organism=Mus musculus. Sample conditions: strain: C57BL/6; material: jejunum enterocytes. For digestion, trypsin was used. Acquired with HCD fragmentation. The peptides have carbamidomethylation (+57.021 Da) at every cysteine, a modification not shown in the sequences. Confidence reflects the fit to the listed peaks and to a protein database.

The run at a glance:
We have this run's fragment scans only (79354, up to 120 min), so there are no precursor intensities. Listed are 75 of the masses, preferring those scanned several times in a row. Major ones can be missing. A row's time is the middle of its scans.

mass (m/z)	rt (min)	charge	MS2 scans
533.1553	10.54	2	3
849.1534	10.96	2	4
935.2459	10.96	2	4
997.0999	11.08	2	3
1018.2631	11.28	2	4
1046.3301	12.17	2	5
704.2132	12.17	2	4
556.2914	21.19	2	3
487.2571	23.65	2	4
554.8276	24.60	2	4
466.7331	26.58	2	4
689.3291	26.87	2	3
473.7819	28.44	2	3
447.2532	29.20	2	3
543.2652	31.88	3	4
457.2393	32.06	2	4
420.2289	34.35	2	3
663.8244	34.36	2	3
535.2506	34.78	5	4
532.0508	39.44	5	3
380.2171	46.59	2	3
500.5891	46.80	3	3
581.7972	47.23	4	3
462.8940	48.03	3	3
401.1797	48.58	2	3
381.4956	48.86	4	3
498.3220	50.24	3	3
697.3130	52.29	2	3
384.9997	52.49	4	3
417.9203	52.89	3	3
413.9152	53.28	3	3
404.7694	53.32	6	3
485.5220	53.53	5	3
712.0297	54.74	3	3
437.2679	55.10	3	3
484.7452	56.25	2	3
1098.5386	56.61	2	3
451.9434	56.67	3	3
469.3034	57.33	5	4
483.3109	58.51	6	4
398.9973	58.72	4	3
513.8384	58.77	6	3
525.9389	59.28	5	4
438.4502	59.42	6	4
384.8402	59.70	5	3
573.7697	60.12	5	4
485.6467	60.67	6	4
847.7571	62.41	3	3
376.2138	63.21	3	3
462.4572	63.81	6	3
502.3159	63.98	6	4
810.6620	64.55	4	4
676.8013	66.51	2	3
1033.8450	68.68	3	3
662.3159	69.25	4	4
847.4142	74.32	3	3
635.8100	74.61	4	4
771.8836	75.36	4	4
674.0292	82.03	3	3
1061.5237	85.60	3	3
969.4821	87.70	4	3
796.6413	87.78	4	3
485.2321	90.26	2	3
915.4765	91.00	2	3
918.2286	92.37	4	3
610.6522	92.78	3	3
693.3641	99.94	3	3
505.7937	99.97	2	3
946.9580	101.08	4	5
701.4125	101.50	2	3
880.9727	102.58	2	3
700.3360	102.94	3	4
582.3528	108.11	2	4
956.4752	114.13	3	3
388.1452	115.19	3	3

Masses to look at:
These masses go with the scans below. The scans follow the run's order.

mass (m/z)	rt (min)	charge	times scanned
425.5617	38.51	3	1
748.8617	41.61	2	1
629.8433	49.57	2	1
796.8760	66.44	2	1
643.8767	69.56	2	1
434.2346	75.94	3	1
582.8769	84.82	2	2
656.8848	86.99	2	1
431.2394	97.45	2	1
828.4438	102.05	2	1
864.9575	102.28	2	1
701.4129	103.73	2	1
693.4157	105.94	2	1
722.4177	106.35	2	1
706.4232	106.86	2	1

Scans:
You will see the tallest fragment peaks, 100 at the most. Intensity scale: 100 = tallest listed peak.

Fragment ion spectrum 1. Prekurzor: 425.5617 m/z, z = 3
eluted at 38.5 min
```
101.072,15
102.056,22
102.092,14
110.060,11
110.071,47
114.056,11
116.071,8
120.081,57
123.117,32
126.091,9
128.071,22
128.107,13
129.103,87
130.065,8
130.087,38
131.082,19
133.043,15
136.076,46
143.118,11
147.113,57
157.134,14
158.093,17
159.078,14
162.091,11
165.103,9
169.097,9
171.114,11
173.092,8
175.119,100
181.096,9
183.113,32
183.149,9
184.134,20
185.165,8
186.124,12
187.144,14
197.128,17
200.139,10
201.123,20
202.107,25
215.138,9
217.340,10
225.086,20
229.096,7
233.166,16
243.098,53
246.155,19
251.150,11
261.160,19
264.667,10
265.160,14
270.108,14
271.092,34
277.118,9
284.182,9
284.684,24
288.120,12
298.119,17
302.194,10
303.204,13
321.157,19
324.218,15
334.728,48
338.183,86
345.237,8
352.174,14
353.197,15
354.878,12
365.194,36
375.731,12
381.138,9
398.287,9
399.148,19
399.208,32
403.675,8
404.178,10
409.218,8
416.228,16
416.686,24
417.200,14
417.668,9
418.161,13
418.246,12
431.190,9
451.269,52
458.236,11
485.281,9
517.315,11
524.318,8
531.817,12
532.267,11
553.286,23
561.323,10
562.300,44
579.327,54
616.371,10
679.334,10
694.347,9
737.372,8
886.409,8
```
Candidates:
1) KFIVDCISHR | 35%
Annotation:
immonium H 110.071
immonium F 120.081
immonium C(cam) 133.043
y(1)-NH3+ 158.093
y(1)+ 175.119
b(3)-H2O++ 186.124
y(3)+ 399.208
y(7)+ 886.409

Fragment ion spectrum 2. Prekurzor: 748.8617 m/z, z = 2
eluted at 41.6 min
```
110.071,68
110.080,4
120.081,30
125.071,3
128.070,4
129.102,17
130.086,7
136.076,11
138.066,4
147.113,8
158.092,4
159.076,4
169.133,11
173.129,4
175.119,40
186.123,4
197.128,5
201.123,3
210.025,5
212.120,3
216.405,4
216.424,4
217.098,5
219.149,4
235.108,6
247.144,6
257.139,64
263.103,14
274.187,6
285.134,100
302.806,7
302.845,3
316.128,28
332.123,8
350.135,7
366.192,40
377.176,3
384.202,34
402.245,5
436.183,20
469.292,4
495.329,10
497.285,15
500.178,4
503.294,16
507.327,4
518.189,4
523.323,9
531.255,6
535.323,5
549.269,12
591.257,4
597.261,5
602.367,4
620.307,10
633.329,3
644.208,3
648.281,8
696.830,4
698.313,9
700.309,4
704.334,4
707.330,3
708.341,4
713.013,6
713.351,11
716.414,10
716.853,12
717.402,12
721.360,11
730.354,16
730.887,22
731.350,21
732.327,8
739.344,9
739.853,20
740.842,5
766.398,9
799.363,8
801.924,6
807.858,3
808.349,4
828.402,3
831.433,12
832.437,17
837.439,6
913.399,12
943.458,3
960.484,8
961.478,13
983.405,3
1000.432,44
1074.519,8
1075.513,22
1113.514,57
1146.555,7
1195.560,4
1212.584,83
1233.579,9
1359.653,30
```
Candidates:
1) HFVISNTTGYSDR | 99%
Annotation:
immonium H 110.071
immonium F 120.081
immonium Y 136.076
y(1)-NH3+ 158.092
int(TG) 159.076
int(IS-CO) 173.129
y(1)+ 175.119
int(IS) 201.123
int(FV-CO) 219.149
int(FV) 247.144
a(2)+ 257.139
b(2)+ 285.134
b(3)-H2O+ 366.192
y(3)+ 377.176
b(3)+ 384.202
a(4)+ 469.292
b(4)+ 497.285
y(5)+ 597.261
y(6)+ 698.313
parent-H2O++ 739.853
y(7)+ 799.363
y(8)+ 913.399
y(9)-NH3+ 983.405
y(9)+ 1000.432
y(10)+ 1113.514
y(11)-NH3+ 1195.560
y(11)+ 1212.584
y(12)+ 1359.653

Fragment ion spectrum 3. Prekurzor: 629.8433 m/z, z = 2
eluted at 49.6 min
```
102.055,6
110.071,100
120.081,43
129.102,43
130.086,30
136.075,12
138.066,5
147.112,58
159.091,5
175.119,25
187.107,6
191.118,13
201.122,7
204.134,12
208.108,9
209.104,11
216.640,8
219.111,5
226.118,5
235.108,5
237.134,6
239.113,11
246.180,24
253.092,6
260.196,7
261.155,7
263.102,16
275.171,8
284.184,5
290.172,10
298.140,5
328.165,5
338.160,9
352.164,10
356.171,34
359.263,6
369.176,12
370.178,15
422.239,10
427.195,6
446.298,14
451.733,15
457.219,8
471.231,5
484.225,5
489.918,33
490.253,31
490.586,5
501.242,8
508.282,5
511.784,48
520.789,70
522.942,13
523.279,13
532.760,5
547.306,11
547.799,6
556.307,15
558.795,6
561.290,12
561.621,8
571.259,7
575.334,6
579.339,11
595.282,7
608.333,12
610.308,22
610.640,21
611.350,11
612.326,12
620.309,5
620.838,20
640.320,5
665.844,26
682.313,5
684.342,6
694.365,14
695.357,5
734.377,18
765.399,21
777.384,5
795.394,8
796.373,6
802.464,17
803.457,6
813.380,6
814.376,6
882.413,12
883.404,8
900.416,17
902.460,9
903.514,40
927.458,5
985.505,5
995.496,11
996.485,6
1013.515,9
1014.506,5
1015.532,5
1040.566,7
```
Candidates:
1) FAHTNIESLVK | 99%
Annotation:
immonium E 102.055
immonium H 110.071
immonium F 120.081
y(1)-H2O+ 129.102
y(1)-NH3+ 130.086
y(1)+ 147.112
a(2)+ 191.118
int(SL) 201.122
int(AH) 209.104
b(2)+ 219.111
int(HT) 239.113
y(2)+ 246.180
b(3)-H2O+ 338.160
b(3)+ 356.171
y(3)+ 359.263
y(4)+ 446.298
b(4)+ 457.219
y(9)-H2O++ 511.784
y(9)++ 520.789
y(10)-H2O++ 547.306
y(10)-NH3++ 547.799
y(10)++ 556.307
b(5)+ 571.259
y(5)+ 575.334
parent-H2O++ 620.838
b(6)+ 684.342
y(7)+ 802.464
b(7)+ 813.380
b(8)-H2O+ 882.413
b(8)+ 900.416
y(8)+ 903.514
a(9)+ 985.505
b(9)-H2O+ 995.496
b(9)-NH3+ 996.485
b(9)+ 1013.515
y(9)+ 1040.566

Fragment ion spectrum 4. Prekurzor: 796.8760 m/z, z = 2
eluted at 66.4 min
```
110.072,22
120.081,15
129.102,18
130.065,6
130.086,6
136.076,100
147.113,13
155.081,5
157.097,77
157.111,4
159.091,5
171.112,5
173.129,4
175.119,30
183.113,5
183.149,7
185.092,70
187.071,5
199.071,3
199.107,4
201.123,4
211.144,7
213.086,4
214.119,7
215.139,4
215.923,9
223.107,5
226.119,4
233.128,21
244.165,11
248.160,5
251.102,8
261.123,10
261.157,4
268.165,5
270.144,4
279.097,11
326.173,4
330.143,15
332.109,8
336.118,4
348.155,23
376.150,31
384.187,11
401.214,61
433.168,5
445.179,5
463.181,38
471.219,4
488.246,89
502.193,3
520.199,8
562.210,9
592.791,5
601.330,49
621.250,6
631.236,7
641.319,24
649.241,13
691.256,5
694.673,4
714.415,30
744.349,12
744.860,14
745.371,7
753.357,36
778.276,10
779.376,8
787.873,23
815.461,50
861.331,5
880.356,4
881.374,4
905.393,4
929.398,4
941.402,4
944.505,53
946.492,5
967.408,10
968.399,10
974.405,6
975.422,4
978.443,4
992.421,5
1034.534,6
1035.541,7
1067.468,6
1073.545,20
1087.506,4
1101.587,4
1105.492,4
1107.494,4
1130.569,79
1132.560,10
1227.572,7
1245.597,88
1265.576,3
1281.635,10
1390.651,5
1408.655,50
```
Candidates:
1) SPYDGEETLLSPER | 99%
Annotation:
immonium Y 136.076
a(2)+ 157.097
int(LS-CO) 173.129
y(1)+ 175.119
int(LS-H2O) 183.113
b(2)+ 185.092
int(GE) 187.071
int(LS) 201.123
int(TL) 215.139
int(PY-CO) 233.128
int(YD-CO) 251.102
int(PY) 261.123
int(YD) 279.097
b(3)-H2O+ 330.143
int(YDG) 336.118
b(3)+ 348.155
int(PYD) 376.150
y(3)-NH3+ 384.187
y(3)+ 401.214
int(PYDG) 433.168
b(4)+ 463.181
y(4)-NH3+ 471.219
y(4)+ 488.246
b(5)-H2O+ 502.193
b(5)+ 520.199
int(PYDGE) 562.210
y(5)+ 601.330
a(6)+ 621.250
b(6)-H2O+ 631.236
b(6)+ 649.241
int(PYDGEE) 691.256
y(6)+ 714.415
y(13)-H2O++ 744.349
y(13)++ 753.357
parent-H2O++ 787.873
y(7)+ 815.461
b(8)-H2O+ 861.331
y(8)+ 944.505
b(9)-H2O+ 974.405
b(9)+ 992.421
y(9)+ 1073.545
y(10)+ 1130.569
y(11)-H2O+ 1227.572
y(11)+ 1245.597
y(12)-H2O+ 1390.651
y(12)+ 1408.655

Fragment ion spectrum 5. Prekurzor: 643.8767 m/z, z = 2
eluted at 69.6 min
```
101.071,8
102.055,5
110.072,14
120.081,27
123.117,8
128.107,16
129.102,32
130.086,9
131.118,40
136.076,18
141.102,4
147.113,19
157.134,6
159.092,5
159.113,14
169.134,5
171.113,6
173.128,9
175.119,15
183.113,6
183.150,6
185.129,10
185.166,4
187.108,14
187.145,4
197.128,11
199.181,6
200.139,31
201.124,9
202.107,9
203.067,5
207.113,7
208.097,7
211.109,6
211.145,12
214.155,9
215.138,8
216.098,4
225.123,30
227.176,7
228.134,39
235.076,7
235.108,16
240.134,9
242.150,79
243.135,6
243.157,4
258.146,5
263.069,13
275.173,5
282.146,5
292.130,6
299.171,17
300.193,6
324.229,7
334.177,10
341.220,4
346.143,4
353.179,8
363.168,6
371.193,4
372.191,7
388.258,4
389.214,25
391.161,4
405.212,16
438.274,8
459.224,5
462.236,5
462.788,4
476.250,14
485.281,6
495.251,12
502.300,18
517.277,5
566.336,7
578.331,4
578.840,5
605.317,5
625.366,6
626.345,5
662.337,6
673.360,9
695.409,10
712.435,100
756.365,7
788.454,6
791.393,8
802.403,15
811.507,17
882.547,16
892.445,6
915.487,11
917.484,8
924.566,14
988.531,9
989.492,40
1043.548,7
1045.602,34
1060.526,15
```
Candidates:
1) LQYAVPIINQK | 99%
Annotation:
immonium Q 101.071
y(1)-H2O+ 129.102
y(1)-NH3+ 130.086
immonium Y 136.076
y(1)+ 147.113
a(2)+ 214.155
b(2)-NH3+ 225.123
b(2)+ 242.150
y(2)-NH3+ 258.146
y(2)+ 275.173
int(PII) 324.229
int(YAV) 334.177
int(IIN) 341.220
int(QYA) 363.168
y(3)-NH3+ 372.191
y(3)+ 389.214
b(3)+ 405.212
int(PIIN) 438.274
b(4)-NH3+ 459.224
int(QYAV) 462.236
b(4)+ 476.250
y(4)+ 502.300
y(6)-NH3+ 695.409
y(6)+ 712.435
y(7)+ 811.507
y(8)+ 882.547
y(9)+ 1045.602
Looks chimeric with: SVLAETEGILQK, 2+, precursor 644.36. Ions: b(2)+ 187.108, b(3)+ 300.193, y(3)+ 388.258, y(7)+ 788.454, y(9)+ 988.531

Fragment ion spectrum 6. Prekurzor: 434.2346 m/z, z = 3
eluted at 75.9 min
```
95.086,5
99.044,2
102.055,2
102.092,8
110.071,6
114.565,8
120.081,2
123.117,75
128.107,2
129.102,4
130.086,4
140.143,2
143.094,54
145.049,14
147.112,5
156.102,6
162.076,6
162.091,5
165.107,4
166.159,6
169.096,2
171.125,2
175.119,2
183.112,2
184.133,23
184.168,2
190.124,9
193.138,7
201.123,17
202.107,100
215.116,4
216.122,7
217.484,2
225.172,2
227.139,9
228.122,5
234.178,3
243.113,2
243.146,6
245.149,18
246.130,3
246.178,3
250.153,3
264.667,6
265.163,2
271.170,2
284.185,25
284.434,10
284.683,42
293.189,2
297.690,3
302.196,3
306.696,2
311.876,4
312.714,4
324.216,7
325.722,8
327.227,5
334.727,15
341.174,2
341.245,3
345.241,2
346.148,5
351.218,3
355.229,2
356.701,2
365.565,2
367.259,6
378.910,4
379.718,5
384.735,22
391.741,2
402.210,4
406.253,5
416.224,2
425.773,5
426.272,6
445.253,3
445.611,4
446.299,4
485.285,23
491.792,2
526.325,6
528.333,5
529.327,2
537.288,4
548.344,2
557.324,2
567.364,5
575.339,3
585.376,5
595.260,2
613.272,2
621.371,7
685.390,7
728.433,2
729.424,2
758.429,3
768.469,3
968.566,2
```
Candidates:
1) (ac)-FAHTNIESLVK | 25%
Annotation:
immonium E 102.055
immonium H 110.071
immonium F 120.081
y(1)-H2O+ 129.102
y(1)-NH3+ 130.086
y(1)+ 147.112
a(1)+ 162.091
b(2)-H2O+ 243.113
y(2)+ 246.178
y(4)+ 446.299
y(5)-H2O+ 557.324
y(5)+ 575.339
b(5)-H2O+ 595.260
b(5)+ 613.272

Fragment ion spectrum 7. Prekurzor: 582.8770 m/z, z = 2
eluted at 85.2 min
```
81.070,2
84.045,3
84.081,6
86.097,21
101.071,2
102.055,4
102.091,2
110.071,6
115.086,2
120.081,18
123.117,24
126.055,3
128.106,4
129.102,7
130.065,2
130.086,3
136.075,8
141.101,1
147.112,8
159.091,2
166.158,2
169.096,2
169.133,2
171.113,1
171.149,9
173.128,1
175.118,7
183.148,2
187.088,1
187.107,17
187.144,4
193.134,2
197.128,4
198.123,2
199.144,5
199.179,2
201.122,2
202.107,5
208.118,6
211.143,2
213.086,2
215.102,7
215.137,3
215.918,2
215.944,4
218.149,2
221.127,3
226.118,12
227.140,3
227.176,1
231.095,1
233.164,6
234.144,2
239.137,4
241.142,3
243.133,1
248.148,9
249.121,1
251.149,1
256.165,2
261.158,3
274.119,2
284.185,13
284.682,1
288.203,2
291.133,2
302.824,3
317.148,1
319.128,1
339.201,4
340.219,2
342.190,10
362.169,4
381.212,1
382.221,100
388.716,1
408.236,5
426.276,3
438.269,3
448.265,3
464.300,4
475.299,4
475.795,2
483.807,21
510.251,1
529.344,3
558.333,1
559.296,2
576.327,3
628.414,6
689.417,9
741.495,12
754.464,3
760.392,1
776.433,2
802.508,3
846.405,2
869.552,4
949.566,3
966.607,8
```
Candidates:
1) VVPQLVQILR | 99%
Annotation:
immonium Q-NH3 84.045
immonium L/I 86.097
immonium Q 101.071
a(2)+ 171.149
y(1)+ 175.118
b(2)+ 199.144
y(2)+ 288.203
y(8)-NH3++ 475.299
y(8)++ 483.807
y(4)+ 529.344
y(5)+ 628.414
y(6)+ 741.495
y(7)+ 869.552
y(8)+ 966.607

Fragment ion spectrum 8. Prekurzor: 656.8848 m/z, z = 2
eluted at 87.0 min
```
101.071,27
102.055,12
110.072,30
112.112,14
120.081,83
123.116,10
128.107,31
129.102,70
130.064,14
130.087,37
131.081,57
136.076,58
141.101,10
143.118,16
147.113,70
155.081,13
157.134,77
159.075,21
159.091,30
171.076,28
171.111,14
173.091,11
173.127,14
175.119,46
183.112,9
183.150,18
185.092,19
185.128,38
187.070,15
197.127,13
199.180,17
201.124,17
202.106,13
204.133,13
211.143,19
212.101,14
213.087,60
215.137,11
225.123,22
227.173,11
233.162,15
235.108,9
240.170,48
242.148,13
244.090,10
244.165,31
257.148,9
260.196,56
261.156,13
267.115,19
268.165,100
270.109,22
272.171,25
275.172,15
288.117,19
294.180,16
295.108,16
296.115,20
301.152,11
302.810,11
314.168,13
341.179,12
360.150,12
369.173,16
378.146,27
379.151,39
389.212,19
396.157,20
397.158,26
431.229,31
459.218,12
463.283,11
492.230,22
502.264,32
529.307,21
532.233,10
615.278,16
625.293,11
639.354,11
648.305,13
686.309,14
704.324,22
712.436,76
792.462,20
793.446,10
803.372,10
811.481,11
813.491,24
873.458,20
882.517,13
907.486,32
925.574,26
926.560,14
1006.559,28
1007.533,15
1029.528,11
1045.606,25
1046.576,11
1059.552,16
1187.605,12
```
Relative to scan 5, this peptide measures about 26.02 Da heavier. Shared peaks include scan 5's y(1)+, y(2)+, y(3)+, y(6)+ and y(9)+. Shifted by that mass: scan 5's b(2)+ to 268.165, b(3)+ to 431.229, b(4)+ to 502.264.
Candidates:
1) (+26)-LQYAVPIINQK | 90%
Annotation:
immonium Q 101.071
a(1)+ 112.112
y(1)-H2O+ 129.102
y(1)-NH3+ 130.087
immonium Y 136.076
y(1)+ 147.113
a(2)+ 240.170
b(2)+ 268.165
y(2)+ 275.172
y(3)+ 389.212
b(3)+ 431.229
b(4)+ 502.264
y(6)+ 712.436
y(9)+ 1045.606

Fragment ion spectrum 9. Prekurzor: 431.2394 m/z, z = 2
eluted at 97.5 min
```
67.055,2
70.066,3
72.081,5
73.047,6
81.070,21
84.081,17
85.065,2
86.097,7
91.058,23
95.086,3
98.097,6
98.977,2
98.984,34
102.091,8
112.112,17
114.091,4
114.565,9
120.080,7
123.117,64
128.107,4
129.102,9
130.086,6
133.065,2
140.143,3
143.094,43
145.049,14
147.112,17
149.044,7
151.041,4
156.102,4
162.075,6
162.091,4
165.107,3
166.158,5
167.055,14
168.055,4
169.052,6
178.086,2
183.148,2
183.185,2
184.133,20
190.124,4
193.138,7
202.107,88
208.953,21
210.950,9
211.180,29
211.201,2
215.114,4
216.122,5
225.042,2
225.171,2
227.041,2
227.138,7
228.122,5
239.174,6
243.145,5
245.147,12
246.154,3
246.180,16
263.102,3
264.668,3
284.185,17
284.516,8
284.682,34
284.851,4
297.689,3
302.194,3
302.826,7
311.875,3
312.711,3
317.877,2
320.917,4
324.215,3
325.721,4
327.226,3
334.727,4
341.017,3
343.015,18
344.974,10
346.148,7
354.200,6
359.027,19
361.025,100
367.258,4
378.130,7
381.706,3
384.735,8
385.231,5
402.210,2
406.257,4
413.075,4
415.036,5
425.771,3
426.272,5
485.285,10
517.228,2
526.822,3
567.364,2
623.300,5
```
Candidates:
1) (+26)-VLDFDVK | 25%
Annotation:
immonium V 72.081
immonium K-NH3 84.081
immonium L/I 86.097
a(1)+ 98.097
immonium F 120.080
y(1)-H2O+ 129.102
y(1)-NH3+ 130.086
y(1)+ 147.112
a(2)+ 211.180
b(2)+ 239.174
y(2)+ 246.180
b(3)+ 354.200
y(5)+ 623.300

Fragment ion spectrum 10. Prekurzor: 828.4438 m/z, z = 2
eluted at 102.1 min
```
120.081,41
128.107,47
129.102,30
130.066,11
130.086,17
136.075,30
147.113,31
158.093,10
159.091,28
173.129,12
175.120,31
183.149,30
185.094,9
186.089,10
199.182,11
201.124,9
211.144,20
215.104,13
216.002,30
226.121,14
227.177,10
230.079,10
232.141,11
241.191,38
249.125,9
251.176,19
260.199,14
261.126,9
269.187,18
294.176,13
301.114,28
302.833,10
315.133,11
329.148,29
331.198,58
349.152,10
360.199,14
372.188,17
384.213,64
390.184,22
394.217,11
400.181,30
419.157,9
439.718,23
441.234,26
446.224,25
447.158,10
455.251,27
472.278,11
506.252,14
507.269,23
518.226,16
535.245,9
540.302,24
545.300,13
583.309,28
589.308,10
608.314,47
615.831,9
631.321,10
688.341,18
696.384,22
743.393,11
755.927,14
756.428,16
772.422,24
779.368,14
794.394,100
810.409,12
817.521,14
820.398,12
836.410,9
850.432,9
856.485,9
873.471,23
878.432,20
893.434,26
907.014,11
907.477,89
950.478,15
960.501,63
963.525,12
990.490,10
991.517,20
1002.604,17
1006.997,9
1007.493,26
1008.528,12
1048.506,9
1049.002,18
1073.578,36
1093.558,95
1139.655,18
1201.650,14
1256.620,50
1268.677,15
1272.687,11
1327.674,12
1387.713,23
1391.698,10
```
Candidates:
1) (ac)-LLDAQLSTGGIVDPSK | 85%
Annotation:
a(1)+ 128.107
y(1)-H2O+ 129.102
y(1)-NH3+ 130.086
y(1)+ 147.113
a(2)+ 241.191
b(2)-H2O+ 251.176
b(2)+ 269.187
int(DAQ) 315.133
y(3)+ 331.198
b(3)+ 384.213
y(4)+ 446.224
b(4)+ 455.251
y(5)+ 545.300
b(5)+ 583.309
b(6)+ 696.384
y(8)+ 772.422
y(9)+ 873.471
y(10)+ 960.501
y(11)+ 1073.578
y(12)+ 1201.650
y(13)+ 1272.687
y(14)+ 1387.713

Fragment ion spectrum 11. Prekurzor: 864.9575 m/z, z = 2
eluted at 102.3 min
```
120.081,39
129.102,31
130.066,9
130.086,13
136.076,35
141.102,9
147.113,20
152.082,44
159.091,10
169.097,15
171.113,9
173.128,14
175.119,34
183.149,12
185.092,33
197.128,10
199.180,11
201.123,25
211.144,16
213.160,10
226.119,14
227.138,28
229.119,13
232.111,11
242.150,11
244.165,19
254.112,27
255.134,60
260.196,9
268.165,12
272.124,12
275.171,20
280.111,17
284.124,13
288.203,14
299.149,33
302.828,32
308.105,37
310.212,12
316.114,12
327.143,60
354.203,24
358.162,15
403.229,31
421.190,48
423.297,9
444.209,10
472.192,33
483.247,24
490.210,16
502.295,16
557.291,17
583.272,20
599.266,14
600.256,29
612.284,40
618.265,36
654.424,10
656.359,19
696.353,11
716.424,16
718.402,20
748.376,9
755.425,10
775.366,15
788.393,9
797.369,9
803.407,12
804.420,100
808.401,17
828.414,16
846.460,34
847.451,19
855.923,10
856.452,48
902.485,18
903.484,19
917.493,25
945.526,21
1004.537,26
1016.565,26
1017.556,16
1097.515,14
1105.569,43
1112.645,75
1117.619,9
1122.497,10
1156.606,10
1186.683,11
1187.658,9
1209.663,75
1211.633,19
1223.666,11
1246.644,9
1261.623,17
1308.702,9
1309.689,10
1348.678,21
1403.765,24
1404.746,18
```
Candidates:
1) (+26)-VEVEEITVPEGFVQK | 90%
Annotation:
immonium F 120.081
y(1)-H2O+ 129.102
y(1)-NH3+ 130.086
y(1)+ 147.113
a(2)+ 227.138
b(2)+ 255.134
y(2)+ 275.171
int(PEG) 284.124
b(3)+ 354.203
int(EVE) 358.162
b(4)+ 483.247
b(5)+ 612.284
y(7)+ 804.420
b(7)-H2O+ 808.401
parent-NH3++ 856.452
y(8)+ 903.484
y(9)+ 1004.537
y(10)+ 1117.619
y(11)+ 1246.644

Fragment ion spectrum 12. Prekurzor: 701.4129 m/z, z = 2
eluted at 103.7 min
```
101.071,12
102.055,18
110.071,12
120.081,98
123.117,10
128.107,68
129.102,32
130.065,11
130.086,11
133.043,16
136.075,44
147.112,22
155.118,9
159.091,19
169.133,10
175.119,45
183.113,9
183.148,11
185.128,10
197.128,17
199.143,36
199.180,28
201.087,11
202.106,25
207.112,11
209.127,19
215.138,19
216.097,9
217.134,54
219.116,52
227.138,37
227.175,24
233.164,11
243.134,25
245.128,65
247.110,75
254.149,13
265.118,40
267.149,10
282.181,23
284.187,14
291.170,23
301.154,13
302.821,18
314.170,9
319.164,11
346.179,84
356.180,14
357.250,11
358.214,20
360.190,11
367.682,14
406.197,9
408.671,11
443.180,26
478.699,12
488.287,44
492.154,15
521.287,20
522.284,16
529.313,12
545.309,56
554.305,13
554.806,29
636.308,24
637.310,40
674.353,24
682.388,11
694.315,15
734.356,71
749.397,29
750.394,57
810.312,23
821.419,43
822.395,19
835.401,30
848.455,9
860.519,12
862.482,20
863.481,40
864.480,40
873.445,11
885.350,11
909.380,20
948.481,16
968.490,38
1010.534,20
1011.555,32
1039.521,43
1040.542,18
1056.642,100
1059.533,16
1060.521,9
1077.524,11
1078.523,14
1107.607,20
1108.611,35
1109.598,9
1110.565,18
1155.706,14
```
Candidates:
1) M(ox)VVPVAALFTPLK | 90%
Annotation:
immonium F 120.081
y(1)-H2O+ 129.102
y(1)-NH3+ 130.086
y(1)+ 147.112
b(2)-CH4SO+ 183.113
a(2)+ 219.116
b(2)+ 247.110
b(3)-CH4SO+ 282.181
b(3)+ 346.179
y(3)+ 357.250
y(8)+ 860.519
y(10)+ 1056.642
y(11)+ 1155.706

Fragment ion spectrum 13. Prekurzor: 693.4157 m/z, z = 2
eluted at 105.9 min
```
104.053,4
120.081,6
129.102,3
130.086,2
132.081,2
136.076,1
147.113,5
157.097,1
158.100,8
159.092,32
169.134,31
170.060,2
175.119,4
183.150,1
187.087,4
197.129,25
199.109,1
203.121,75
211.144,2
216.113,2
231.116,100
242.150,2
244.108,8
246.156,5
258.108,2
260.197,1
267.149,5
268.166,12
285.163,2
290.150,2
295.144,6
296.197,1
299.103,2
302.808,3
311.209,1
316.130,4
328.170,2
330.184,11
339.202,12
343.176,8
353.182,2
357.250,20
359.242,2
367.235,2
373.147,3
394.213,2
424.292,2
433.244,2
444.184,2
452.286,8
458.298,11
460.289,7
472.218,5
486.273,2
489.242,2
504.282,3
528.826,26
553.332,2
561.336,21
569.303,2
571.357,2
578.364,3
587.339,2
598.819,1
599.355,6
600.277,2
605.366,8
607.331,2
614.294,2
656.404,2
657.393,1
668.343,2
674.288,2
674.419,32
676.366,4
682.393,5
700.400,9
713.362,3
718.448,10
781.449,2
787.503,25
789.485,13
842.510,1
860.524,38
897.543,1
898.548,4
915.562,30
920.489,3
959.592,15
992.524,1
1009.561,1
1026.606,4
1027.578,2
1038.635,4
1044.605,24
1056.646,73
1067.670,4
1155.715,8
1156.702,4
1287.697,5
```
Compared with scan 12, the neutral mass is about 15.99 Da lighter. Shared peaks include scan 12's y(1)+, y(3)+, y(8)+, y(10)+ and y(11)+. Shifted by that mass: scan 12's b(2)+ to 231.116, b(3)+ to 330.184.
Candidates:
1) MVVPVAALFTPLK | 99%
Annotation:
immonium M 104.053
immonium F 120.081
y(1)-H2O+ 129.102
y(1)-NH3+ 130.086
y(1)+ 147.113
int(VP-CO) 169.134
int(PL-CO) 183.150
int(VP) 197.129
int(TP) 199.109
a(2)+ 203.121
int(PL) 211.144
b(2)+ 231.116
int(VAA) 242.150
y(2)+ 260.197
int(PVA) 268.166
int(VVP) 296.197
b(3)+ 330.184
int(PVAA) 339.202
y(3)+ 357.250
int(VPVA) 367.235
int(ALFT) 433.244
int(PVAAL) 452.286
y(4)+ 458.298
y(10)++ 528.826
y(11)++ 578.364
int(PVAALF) 599.355
y(5)+ 605.366
y(6)+ 718.448
y(7)+ 789.485
y(8)-H2O+ 842.510
y(8)+ 860.524
y(9)+ 959.592
y(10)-H2O+ 1038.635
y(10)+ 1056.646
y(11)+ 1155.715

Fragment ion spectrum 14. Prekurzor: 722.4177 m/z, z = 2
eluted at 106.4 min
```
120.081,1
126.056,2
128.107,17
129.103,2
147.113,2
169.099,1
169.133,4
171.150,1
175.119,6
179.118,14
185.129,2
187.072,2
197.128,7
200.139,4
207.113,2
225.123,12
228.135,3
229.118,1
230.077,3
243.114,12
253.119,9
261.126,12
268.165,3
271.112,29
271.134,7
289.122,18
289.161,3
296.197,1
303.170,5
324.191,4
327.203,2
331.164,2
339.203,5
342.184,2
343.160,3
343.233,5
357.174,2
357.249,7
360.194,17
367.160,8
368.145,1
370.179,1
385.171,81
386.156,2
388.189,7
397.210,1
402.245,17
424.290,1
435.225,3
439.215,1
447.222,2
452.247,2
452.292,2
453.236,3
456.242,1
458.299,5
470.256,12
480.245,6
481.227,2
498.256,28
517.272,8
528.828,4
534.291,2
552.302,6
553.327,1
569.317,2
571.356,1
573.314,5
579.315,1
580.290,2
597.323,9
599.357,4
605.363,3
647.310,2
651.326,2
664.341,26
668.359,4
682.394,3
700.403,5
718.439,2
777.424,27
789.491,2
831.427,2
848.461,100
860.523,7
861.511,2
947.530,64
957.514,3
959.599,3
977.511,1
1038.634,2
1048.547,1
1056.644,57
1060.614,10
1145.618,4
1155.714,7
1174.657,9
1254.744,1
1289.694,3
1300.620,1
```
Compared with scan 12, this peptide measures about 42.01 Da heavier. Recurring here: scan 12's y(1)+, y(3)+, y(8)+, y(10)+ and y(11)+. Moved by the same mass: scan 12's b(2)+ to 289.122, b(3)+ to 388.189.
Candidates:
1) (ac)-M(ox)VVPVAALFTPLK | 75%
Annotation:
immonium F 120.081
y(1)-H2O+ 129.103
y(1)+ 147.113
b(2)-CH4SO+ 225.123
a(2)+ 261.126
int(PVA) 268.165
b(2)-H2O+ 271.112
b(2)+ 289.122
int(VVP) 296.197
b(3)-CH4SO+ 324.191
int(PVAA) 339.203
y(3)+ 357.249
a(3)+ 360.194
b(3)-H2O+ 370.179
b(3)+ 388.189
y(4)+ 458.299
y(10)++ 528.828
int(PVAALF) 599.357
y(5)+ 605.363
y(6)+ 718.439
y(7)+ 789.491
y(8)+ 860.523
y(9)+ 959.599
y(10)-H2O+ 1038.634
y(10)+ 1056.644
y(11)+ 1155.714

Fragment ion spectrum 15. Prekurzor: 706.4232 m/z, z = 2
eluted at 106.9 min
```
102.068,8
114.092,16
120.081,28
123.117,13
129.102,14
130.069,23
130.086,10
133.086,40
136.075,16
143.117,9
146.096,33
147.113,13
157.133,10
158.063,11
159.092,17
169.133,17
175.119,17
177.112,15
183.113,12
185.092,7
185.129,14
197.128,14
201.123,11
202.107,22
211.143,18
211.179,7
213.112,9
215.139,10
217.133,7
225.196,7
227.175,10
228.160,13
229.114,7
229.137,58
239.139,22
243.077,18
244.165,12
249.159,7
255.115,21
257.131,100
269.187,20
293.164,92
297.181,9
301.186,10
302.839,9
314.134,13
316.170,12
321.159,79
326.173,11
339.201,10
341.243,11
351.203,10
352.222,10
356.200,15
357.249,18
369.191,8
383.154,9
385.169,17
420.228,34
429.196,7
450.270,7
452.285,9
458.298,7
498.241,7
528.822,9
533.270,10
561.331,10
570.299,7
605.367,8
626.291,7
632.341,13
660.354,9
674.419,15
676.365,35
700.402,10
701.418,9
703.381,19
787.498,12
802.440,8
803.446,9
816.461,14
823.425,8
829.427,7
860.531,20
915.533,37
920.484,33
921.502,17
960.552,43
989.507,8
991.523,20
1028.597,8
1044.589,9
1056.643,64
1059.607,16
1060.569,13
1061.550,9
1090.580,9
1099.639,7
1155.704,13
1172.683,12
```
Relative to scan 13, the neutral mass is about 26.01 Da heavier. The peaks in common include that scan's y(1)+, y(3)+, y(4)+, y(5)+, y(8)+, y(10)+, y(10)++ and y(11)+. Shifted by that mass: scan 13's b(2)+ to 257.131, b(3)+ to 356.200.
Candidates:
1) (+26)-MVVPVAALFTPLK | 85%
Annotation:
immonium F 120.081
y(1)-H2O+ 129.102
a(1)+ 130.069
y(1)-NH3+ 130.086
y(1)+ 147.113
b(1)+ 158.063
a(2)+ 229.137
b(2)+ 257.131
int(PVAA) 339.201
b(3)+ 356.200
y(3)+ 357.249
int(PVAAL) 452.285
y(4)+ 458.298
y(10)++ 528.822
y(5)+ 605.367
y(6)-NH3+ 701.418
y(8)+ 860.531
y(10)+ 1056.643
y(11)+ 1155.704

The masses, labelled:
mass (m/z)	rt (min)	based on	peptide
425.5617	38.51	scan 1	KFIVDCISHR (only a guess)
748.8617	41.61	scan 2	HFVISNTTGYSDR
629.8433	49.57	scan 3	FAHTNIESLVK
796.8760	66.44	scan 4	SPYDGEETLLSPER
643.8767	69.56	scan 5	LQYAVPIINQK
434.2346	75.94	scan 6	(ac)-FAHTNIESLVK (only a guess)
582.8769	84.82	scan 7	VVPQLVQILR
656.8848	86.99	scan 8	(+26)-LQYAVPIINQK
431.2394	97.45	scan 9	(+26)-VLDFDVK (only a guess)
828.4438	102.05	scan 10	(ac)-LLDAQLSTGGIVDPSK
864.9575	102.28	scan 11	(+26)-VEVEEITVPEGFVQK
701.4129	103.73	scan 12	M(ox)VVPVAALFTPLK
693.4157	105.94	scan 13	MVVPVAALFTPLK
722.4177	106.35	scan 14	(ac)-M(ox)VVPVAALFTPLK (uncertain)
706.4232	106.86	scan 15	(+26)-MVVPVAALFTPLK